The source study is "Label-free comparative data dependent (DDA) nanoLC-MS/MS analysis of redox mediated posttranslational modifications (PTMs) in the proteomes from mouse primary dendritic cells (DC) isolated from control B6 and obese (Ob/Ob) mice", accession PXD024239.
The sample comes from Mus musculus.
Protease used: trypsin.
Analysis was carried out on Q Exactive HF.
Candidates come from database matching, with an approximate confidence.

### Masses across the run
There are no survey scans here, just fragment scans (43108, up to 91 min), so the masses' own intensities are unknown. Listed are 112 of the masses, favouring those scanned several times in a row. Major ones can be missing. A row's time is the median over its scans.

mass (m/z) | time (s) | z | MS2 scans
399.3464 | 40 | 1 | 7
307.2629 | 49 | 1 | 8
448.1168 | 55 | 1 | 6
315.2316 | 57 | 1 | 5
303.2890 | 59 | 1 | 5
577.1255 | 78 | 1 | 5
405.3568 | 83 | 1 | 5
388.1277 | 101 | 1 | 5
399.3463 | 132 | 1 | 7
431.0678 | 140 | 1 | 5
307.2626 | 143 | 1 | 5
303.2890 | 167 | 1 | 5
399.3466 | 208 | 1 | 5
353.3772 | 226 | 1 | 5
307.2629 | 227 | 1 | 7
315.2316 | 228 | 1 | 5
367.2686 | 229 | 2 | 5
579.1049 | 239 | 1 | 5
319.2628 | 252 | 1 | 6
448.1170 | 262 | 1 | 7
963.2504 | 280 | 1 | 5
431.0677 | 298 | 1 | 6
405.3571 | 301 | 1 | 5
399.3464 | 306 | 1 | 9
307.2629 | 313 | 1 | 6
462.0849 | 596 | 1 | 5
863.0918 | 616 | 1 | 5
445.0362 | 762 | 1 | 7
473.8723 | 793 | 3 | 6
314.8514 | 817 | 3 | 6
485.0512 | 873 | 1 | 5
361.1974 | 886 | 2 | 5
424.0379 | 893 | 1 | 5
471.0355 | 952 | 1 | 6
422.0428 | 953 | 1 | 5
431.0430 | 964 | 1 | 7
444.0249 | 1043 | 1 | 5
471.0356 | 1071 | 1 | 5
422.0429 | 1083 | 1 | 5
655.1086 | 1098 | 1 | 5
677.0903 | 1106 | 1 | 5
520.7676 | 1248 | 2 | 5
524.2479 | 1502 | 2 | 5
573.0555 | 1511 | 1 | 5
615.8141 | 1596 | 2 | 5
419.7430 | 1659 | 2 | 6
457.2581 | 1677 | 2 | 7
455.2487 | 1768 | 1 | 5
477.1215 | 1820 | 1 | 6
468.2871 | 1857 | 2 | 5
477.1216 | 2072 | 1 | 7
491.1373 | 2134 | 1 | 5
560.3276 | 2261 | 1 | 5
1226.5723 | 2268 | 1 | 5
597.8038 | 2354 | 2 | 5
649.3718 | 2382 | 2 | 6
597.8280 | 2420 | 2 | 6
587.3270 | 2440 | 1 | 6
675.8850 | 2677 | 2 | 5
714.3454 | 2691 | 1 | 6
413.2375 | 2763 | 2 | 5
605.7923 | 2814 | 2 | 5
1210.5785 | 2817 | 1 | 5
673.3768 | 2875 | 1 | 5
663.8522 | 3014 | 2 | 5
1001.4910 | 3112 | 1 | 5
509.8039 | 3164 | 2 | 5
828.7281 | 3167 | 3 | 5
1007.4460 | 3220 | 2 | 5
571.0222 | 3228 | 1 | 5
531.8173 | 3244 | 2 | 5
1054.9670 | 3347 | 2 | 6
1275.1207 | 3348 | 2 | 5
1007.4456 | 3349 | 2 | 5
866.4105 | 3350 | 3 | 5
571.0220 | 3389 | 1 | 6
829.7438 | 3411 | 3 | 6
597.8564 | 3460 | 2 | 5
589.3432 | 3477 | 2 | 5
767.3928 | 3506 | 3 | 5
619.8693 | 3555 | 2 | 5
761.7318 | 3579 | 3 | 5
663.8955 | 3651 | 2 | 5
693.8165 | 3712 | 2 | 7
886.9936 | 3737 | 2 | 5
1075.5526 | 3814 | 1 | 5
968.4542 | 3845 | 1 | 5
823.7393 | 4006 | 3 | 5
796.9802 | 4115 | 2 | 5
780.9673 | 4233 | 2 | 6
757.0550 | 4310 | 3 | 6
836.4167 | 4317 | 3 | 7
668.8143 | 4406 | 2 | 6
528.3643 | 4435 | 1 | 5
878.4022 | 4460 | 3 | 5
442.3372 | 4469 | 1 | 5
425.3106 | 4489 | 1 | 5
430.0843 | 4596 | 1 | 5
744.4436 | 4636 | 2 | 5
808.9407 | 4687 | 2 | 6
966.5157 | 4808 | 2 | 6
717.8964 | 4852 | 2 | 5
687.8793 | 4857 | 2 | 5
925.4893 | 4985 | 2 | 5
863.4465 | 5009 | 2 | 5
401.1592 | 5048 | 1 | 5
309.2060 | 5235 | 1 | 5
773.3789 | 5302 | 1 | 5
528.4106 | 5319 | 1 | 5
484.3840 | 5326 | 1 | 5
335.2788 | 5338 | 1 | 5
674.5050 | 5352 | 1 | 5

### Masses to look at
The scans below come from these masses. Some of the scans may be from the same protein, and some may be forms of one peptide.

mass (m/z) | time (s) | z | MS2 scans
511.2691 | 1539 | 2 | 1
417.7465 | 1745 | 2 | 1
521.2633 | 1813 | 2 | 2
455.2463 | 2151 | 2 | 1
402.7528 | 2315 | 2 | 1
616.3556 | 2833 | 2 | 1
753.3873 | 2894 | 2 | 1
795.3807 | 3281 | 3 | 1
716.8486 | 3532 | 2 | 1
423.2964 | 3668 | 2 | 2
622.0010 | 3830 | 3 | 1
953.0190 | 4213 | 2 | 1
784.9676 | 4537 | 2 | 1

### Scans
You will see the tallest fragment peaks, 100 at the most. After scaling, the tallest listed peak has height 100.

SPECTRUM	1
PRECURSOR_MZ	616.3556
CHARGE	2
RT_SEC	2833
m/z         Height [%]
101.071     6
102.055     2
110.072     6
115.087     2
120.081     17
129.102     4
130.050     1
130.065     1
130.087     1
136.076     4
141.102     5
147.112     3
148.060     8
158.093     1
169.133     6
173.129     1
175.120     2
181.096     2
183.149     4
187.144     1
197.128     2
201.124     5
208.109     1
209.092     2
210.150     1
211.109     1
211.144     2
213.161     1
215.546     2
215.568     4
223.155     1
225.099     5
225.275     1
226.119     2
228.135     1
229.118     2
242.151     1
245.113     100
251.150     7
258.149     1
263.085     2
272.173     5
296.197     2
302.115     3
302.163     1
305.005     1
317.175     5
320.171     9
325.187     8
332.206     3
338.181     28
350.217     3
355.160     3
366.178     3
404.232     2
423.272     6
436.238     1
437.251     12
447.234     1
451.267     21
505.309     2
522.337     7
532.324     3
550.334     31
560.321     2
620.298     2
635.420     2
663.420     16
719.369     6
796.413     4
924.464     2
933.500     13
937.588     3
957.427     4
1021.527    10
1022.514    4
Assignments: 148.06 (y1); 245.11 (y2); 201.12 (b2); 338.18 (b3); 451.27 (b4); 550.33 (b5); 663.42 (b6); 130.05 (y1-18); 355.16 (y3-18); 320.17 (b3-18); 532.32 (b5-18); 173.13 (a2); 423.27 (a4); 522.34 (a5); 635.42 (a6); 169.13 (PV-28 internal); 183.15 (LP-28 internal); 197.13 (PV internal); 211.14 (LP internal); 213.16 (LV internal); 223.16 (HL-28 internal); 225.10 (SH internal); 226.12 (QP internal); 228.14 (VQ internal); 251.15 (HL internal); 325.19 (PVQ internal); 350.22 (HLV internal); 437.25 (SHLV internal); 101.07 (immonium Q); 102.06 (immonium E); 110.07 (immonium H)
Best hit: ISHLVLPVQPE - 0.99

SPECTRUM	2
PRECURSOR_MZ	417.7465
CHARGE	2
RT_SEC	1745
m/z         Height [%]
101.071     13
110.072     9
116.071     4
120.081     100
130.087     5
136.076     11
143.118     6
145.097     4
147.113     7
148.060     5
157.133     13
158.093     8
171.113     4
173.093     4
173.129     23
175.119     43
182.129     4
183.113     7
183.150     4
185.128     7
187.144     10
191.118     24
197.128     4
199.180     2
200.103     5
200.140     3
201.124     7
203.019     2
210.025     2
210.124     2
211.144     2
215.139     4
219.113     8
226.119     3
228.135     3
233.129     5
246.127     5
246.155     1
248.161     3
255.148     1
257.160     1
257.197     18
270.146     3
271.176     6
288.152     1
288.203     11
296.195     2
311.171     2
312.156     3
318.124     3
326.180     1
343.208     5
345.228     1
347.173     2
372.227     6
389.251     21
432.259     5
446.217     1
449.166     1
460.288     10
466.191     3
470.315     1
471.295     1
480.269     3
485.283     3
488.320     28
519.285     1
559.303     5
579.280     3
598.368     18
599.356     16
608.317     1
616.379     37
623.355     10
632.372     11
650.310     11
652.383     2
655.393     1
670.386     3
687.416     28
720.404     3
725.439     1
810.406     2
Assignments: 175.12 (y1); 288.20 (y2); 389.25 (y3); 488.32 (y4); 616.38 (y5); 687.42 (y6); 219.11 (b2); 347.17 (b3); 158.09 (y1-17); 271.18 (y2-17); 372.23 (y3-17); 471.30 (y4-17); 598.37 (y5-18); 599.36 (y5-17); 670.39 (y6-17); 191.12 (a2); 173.13 (VT-28 internal); 183.11 (VT-18 internal); 187.14 (TL-28 internal); 197.13 (TL-18 internal); 200.10 (AQ internal); 200.14 (QV-28 internal); 201.12 (VT internal); 215.14 (TL internal); 228.14 (QV internal); 101.07 (immonium Q); 120.08 (immonium F)
Best hit: FAQVTLR - 0.99

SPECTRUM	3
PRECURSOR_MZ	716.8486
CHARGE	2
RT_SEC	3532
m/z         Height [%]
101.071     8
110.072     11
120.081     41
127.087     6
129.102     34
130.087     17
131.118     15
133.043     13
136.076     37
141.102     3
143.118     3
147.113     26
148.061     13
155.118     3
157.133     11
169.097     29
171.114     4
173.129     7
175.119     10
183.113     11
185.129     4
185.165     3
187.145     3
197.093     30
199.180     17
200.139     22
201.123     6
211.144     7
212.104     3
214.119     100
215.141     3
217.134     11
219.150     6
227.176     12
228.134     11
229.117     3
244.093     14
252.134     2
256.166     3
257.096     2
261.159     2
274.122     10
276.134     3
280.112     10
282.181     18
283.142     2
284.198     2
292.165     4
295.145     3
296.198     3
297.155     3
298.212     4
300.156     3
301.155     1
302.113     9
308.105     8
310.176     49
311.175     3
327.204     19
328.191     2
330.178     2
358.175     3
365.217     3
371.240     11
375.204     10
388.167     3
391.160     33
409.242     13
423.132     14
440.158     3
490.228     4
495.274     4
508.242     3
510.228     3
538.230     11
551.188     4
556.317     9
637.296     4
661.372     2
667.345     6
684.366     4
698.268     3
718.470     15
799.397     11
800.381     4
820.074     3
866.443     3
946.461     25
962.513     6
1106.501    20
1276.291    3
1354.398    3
Assignments: 147.11 (y1); 310.18 (y2); 409.24 (y3); 556.32 (y4); 684.37 (y5); 799.40 (y6); 946.46 (y7); 1106.50 (y8); 214.12 (b2); 327.20 (b3); 129.10 (y1-18); 130.09 (y1-17); 292.17 (y2-18); 667.35 (y5-17); 197.09 (b2-17); 200.14 (NL-28 internal); 228.13 (NL internal); 244.09 (DQ internal); 274.12 (LC(cam) internal); 276.13 (QF internal); 280.11 (C(cam)F-28 internal); 308.11 (C(cam)F internal); 375.20 (QFV internal); 388.17 (NLC(cam) internal); 391.16 (FDQ internal); 423.13 (C(cam)FD internal); 490.23 (DQFV internal); 538.23 (FDQF internal); 551.19 (C(cam)FDQ internal); 101.07 (immonium Q); 120.08 (immonium F); 133.04 (immonium C(cam)); 136.08 (immonium Y)
Best hit: VNLC(cam)FDQFVYK - 0.99

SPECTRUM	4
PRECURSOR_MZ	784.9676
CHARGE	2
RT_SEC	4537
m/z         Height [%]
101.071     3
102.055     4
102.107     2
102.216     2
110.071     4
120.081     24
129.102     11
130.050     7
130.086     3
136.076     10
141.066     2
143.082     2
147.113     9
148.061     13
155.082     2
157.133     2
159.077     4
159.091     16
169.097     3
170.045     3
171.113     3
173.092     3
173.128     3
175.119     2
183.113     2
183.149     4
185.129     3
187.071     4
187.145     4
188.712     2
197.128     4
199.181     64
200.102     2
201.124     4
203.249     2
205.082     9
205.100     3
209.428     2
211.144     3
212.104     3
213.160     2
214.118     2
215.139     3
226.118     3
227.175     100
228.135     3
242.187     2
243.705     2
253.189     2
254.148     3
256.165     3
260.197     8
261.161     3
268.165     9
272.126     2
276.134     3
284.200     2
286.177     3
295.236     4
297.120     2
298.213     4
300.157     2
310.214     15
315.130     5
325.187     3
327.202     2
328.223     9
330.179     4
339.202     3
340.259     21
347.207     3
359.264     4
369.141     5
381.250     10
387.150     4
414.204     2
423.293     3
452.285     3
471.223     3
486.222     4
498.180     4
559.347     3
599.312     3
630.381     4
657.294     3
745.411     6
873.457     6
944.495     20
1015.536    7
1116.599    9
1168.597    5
Assignments: 147.11 (y1); 260.20 (y2); 359.26 (y3); 559.35 (y5); 630.38 (y6); 745.41 (y7); 873.46 (y8); 944.50 (y9); 1015.54 (y10); 1116.60 (y11); 227.18 (b2); 340.26 (b3); 129.10 (y1-18); 130.09 (y1-17); 242.19 (y2-18); 199.18 (a2); 143.08 (AA internal); 155.08 (TA-18 internal); 159.08 (DA-28 internal); 173.09 (TA internal); 187.07 (DA internal); 187.15 (LT-28 internal); 197.13 (LT-18 internal); 200.10 (AQ internal); 213.16 (VL internal); 215.14 (LT internal); 268.17 (LTA-18 internal); 272.13 (AAE internal); 286.18 (LTA internal); 300.16 (AEV internal); 310.21 (LLT-18 internal); 315.13 (AQD internal); 328.22 (LLT internal); 387.15 (DAAE internal); 101.07 (immonium Q); 102.06 (immonium E)
Best hit: ILLLTAAQDAAEVLK - 0.99

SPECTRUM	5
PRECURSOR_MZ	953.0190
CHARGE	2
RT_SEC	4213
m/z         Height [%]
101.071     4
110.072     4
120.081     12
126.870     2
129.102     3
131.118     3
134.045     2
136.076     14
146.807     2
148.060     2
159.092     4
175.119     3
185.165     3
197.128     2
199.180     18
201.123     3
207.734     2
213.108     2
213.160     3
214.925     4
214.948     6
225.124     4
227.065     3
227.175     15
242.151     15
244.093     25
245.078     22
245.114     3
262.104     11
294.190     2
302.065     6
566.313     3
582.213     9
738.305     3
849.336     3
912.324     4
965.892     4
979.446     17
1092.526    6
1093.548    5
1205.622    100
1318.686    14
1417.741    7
Assignments: 134.05 (y1); 262.10 (y2); 227.18 (b2); 1205.62 (b11); 1318.69 (b12); 1417.74 (b13); 244.09 (y2-18); 245.08 (y2-17); 199.18 (a2); 185.17 (IV-28 internal); 213.16 (IV internal); 242.15 (LQ internal); 101.07 (immonium Q); 110.07 (immonium H)
Best hit: LLLQGVHDDVDIVLLQD - 0.60

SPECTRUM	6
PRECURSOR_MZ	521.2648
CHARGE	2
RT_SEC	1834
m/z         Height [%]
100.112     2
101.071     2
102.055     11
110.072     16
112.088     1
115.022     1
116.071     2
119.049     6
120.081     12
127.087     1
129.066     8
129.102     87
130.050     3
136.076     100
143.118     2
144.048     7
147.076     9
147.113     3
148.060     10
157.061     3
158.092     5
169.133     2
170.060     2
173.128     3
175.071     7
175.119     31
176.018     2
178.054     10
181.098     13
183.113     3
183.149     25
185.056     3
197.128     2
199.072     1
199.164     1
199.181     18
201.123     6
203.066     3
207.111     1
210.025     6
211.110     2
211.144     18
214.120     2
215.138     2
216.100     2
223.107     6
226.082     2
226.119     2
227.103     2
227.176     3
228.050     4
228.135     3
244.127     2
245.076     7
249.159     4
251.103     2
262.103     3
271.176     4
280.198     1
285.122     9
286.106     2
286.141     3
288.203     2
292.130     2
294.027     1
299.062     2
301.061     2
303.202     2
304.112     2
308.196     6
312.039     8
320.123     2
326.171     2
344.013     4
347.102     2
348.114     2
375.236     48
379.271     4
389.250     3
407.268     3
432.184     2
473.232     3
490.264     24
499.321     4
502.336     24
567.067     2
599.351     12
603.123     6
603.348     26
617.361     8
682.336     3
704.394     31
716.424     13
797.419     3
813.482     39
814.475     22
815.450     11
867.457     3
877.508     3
Assignments: 175.12 (y1); 288.20 (y2); 389.25 (y3); 502.34 (y4); 617.36 (y5); 704.39 (y6); 867.46 (y7); 175.07 (b2); 158.09 (y1-17); 271.18 (y2-17); 599.35 (y5-18); 157.06 (b2-18); 320.12 (b3-18); 147.08 (a2); 112.09 (immonium R-17); 136.08 (immonium Y)
Best hit: SSYSDITIR - 0.99

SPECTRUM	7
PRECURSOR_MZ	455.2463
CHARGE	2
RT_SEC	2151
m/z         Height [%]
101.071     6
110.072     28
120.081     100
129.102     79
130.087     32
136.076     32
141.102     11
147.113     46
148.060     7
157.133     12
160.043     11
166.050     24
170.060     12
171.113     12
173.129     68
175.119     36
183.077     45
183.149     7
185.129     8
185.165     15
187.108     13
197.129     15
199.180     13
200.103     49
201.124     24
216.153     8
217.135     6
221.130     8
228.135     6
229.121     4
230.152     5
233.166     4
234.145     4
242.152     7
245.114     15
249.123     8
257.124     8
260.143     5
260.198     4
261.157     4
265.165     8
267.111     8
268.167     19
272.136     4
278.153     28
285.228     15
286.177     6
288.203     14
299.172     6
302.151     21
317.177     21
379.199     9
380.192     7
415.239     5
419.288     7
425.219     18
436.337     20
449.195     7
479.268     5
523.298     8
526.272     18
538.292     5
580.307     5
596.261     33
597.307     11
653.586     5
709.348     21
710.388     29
Assignments: 147.11 (y1); 278.15 (y2); 425.22 (y3); 526.27 (y4); 597.31 (y5); 710.39 (y6); 200.10 (b2); 129.10 (y1-18); 130.09 (y1-17); 260.14 (y2-18); 183.08 (b2-17); 268.17 (LAT-18 internal); 286.18 (LAT internal); 101.07 (immonium Q); 120.08 (immonium F)
Best hit: AQLATFMK - 0.99

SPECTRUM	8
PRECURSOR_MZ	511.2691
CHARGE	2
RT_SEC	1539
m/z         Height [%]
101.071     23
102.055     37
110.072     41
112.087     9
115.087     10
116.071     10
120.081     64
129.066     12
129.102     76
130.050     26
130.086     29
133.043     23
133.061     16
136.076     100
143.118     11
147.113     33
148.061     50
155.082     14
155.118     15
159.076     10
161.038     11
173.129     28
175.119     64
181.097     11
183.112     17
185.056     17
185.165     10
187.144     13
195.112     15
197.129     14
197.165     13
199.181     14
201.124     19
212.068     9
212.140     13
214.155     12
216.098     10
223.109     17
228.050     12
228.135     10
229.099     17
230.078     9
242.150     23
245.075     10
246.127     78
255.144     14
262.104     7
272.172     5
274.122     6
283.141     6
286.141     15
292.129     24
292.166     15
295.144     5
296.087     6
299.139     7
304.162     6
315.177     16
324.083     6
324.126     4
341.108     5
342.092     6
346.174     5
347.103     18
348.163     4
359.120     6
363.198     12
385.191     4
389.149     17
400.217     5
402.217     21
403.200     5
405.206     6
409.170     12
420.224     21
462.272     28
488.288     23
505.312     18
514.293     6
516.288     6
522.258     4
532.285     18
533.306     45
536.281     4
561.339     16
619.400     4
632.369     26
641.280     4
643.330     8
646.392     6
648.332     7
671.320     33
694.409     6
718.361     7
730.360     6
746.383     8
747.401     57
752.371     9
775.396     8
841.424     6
Assignments: 148.06 (y1); 262.10 (y2); 292.17 (b2); 420.22 (b3); 533.31 (b4); 646.39 (b5); 130.05 (y1-18); 245.08 (y2-17); 359.12 (y3-17); 402.22 (b3-18); 403.20 (b3-17); 505.31 (a4); 101.07 (immonium Q); 102.06 (immonium E); 136.08 (immonium Y)
Best hit: KYQILNNE - 0.99

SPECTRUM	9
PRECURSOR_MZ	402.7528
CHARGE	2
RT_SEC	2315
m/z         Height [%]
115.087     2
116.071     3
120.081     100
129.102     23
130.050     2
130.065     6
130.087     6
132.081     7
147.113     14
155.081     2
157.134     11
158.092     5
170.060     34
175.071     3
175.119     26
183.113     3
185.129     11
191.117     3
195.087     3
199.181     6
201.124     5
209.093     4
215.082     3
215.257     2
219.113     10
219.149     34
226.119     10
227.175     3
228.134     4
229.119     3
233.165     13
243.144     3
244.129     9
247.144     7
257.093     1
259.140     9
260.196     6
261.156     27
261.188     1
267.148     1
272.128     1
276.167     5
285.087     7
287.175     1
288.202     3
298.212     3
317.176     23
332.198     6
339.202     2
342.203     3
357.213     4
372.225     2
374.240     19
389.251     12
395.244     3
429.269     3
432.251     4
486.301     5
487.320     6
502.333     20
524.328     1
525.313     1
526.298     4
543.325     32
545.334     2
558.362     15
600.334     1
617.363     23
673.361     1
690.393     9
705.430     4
Assignments: 147.11 (y1); 261.16 (y2); 374.24 (y3); 487.32 (y4); 558.36 (y5); 705.43 (y6); 247.14 (b2); 129.10 (y1-18); 130.09 (y1-17); 243.14 (y2-18); 244.13 (y2-17); 357.21 (y3-17); 219.15 (a2); 298.21 (AIL internal); 332.20 (FAI internal); 120.08 (immonium F)
Best hit: VFAILNK - 0.99

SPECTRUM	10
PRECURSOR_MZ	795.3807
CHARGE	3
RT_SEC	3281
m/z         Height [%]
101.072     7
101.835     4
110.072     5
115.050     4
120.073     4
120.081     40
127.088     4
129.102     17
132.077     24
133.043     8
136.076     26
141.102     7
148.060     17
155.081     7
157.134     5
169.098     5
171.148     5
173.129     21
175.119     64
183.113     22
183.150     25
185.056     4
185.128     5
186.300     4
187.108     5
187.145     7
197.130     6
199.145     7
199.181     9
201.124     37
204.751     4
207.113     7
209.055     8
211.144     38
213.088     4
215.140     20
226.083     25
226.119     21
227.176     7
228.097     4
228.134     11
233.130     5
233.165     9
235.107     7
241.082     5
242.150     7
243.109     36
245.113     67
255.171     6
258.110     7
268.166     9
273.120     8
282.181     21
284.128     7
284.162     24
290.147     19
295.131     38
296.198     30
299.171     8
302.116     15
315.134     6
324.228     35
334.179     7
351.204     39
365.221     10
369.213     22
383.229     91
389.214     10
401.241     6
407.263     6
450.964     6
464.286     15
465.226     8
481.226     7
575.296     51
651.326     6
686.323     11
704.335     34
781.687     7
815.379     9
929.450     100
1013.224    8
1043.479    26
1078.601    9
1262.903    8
Assignments: 175.12 (y1); 290.15 (y2); 389.21 (y3); 575.30 (y4); 704.34 (y5); 929.45 (y7); 465.23 (y7^2+); 1043.48 (y8); 243.11 (b2); 273.12 (y2-17); 686.32 (y5-18); 815.38 (y6-17); 226.08 (b2-17); 324.23 (PLL internal); 101.07 (immonium Q); 133.04 (immonium C(cam))
Best hit: NQPLLLTSGC(cam)QENPQEWVDR - 0.90

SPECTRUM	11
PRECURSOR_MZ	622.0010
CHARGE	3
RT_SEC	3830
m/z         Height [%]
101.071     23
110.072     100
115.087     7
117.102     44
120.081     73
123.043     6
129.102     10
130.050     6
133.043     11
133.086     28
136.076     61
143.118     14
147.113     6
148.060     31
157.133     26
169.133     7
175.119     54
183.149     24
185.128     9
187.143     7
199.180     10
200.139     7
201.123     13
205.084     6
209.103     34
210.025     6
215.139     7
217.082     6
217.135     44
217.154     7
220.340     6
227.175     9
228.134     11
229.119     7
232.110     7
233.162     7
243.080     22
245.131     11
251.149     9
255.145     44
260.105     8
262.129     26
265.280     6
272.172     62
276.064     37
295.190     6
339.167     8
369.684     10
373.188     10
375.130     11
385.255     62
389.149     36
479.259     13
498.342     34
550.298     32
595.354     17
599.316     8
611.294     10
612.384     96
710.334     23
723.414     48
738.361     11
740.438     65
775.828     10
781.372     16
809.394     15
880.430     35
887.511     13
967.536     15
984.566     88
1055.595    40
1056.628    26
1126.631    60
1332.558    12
Assignments: 175.12 (y1); 272.17 (y2); 385.26 (y3); 498.34 (y4); 612.38 (y5); 740.44 (y6); 887.51 (y7); 984.57 (y8); 1055.60 (y9); 1126.63 (y10); 260.11 (b2); 375.13 (b3); 738.36 (b6); 369.68 (b6^2+); 809.39 (b7); 880.43 (b8); 255.15 (y2-17); 595.35 (y5-17); 723.41 (y6-17); 967.54 (y8-17); 232.11 (a2); 199.18 (LL-28 internal); 200.14 (NI-28 internal); 201.12 (DL-28 internal); 209.10 (HA internal); 227.18 (LL internal); 228.13 (NI internal); 229.12 (DL internal); 251.15 (LH internal); 276.06 (C(cam)D internal); 373.19 (PFQ internal); 389.15 (C(cam)DL internal); 479.26 (DLLH internal); 101.07 (immonium Q); 110.07 (immonium H); 120.08 (immonium F); 133.04 (immonium C(cam))
Best hit: VC(cam)DLLHAAPFQNILPR - 0.99

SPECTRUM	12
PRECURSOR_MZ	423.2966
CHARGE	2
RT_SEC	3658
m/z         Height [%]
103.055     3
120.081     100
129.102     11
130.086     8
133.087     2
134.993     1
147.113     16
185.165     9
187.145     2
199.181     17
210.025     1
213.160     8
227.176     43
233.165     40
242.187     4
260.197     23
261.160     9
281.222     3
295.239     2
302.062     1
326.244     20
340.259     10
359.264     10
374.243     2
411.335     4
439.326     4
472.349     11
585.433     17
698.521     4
Assignments: 359.26 (y3); 472.35 (y4); 585.43 (y5); 261.16 (b2); 374.24 (b3); 213.16 (y2-18); 233.17 (a2); 199.18 (LL-28 internal); 227.18 (LL internal); 242.19 (LK internal); 120.08 (immonium F)
Best hit: IFLLKVL - 0.80

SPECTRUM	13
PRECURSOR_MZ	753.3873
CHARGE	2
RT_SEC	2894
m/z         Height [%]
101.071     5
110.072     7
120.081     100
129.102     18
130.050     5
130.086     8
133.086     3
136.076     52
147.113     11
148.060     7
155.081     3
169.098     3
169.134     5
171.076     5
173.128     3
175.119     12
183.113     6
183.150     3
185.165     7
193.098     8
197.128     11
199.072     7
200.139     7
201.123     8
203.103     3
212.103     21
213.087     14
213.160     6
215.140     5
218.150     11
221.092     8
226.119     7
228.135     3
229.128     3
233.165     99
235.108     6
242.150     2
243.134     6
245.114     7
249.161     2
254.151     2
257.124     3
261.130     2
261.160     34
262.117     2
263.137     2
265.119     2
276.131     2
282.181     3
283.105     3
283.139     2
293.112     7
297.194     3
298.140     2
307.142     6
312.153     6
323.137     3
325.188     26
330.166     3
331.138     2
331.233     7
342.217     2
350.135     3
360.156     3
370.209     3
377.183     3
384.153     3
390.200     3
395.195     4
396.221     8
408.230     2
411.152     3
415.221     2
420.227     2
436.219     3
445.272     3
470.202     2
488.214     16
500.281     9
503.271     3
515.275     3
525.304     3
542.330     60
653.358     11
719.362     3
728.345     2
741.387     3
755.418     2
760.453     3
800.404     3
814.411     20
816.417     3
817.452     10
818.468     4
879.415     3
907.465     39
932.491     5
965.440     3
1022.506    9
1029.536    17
Assignments: 147.11 (y1); 218.15 (y2); 331.23 (y3); 445.27 (y4); 542.33 (y5); 817.45 (y7); 932.49 (y8); 1029.54 (y9); 515.28 (y9^2+); 261.16 (b2); 390.20 (b3); 129.10 (y1-18); 130.09 (y1-17); 200.14 (y2-18); 201.12 (y2-17); 525.30 (y5-17); 653.36 (y6-17); 233.17 (a2); 212.10 (PN internal); 213.09 (PD internal); 215.14 (LE-28 internal); 226.12 (QP internal); 228.14 (NI internal); 243.13 (LE internal); 312.15 (LES-18 internal); 325.19 (PNI internal); 330.17 (LES internal); 360.16 (PDF internal); 396.22 (PNIA internal); 488.21 (PDFQ internal); 101.07 (immonium Q); 120.08 (immonium F)
Best hit: FLESPDFQPNIAK - 0.99

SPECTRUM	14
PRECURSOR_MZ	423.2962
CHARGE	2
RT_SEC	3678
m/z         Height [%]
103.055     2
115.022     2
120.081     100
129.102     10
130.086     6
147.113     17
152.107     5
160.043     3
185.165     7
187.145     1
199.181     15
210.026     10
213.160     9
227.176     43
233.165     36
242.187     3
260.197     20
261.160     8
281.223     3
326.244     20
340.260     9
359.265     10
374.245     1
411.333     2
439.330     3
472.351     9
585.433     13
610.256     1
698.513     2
Assignments: 359.27 (y3); 472.35 (y4); 585.43 (y5); 261.16 (b2); 374.25 (b3); 213.16 (y2-18); 233.17 (a2); 199.18 (LL-28 internal); 227.18 (LL internal); 242.19 (LK internal); 120.08 (immonium F)
Best hit: IFLLKVL - 0.35

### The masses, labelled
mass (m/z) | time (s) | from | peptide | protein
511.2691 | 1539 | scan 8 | KYQILNNE | Cyfip2
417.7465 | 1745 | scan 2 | FAQVTLR | Cyfip2
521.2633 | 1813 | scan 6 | SSYSDITIR | Tor1aip1
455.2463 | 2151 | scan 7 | AQLATFMK | S100a9
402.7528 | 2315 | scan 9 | VFAILNK | Cyfip2
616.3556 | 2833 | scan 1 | ISHLVLPVQPE | Tor1aip1
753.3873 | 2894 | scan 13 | FLESPDFQPNIAK | Ppp2r5c
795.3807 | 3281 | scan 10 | NQPLLLTSGC(cam)QENPQEWVDR | Tor1aip1
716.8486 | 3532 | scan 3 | VNLC(cam)FDQFVYK | Cyfip2 (or a close relative)
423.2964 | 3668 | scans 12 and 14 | IFLLKVL (uncertain) | Ppp2r5c, if the peptide is right
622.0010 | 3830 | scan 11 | VC(cam)DLLHAAPFQNILPR | Cyfip2 (or a close relative)
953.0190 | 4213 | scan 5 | LLLQGVHDDVDIVLLQD (uncertain) | Abracl, if the peptide is right
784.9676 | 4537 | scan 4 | ILLLTAAQDAAEVLK | Tor1aip1

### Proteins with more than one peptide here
- Scans 1, 4, 6 and 10: 4 peptides of Torsin-1A-interacting protein 1 (Tor1aip1, Q921T2). These scans cover residues 241-249, 287-306, 421-435 and 576-586 of its 595 residues.
- Scans 2, 3, 8, 9 and 11: 5 peptides of Cytoplasmic FMR1-interacting protein 2 (Cyfip2, Q5SQX6). These scans cover residues 486-492, 694-704, 1018-1033 and 1209-1223 of its 1253 residues. 2 of the peptides could also come from a close relative.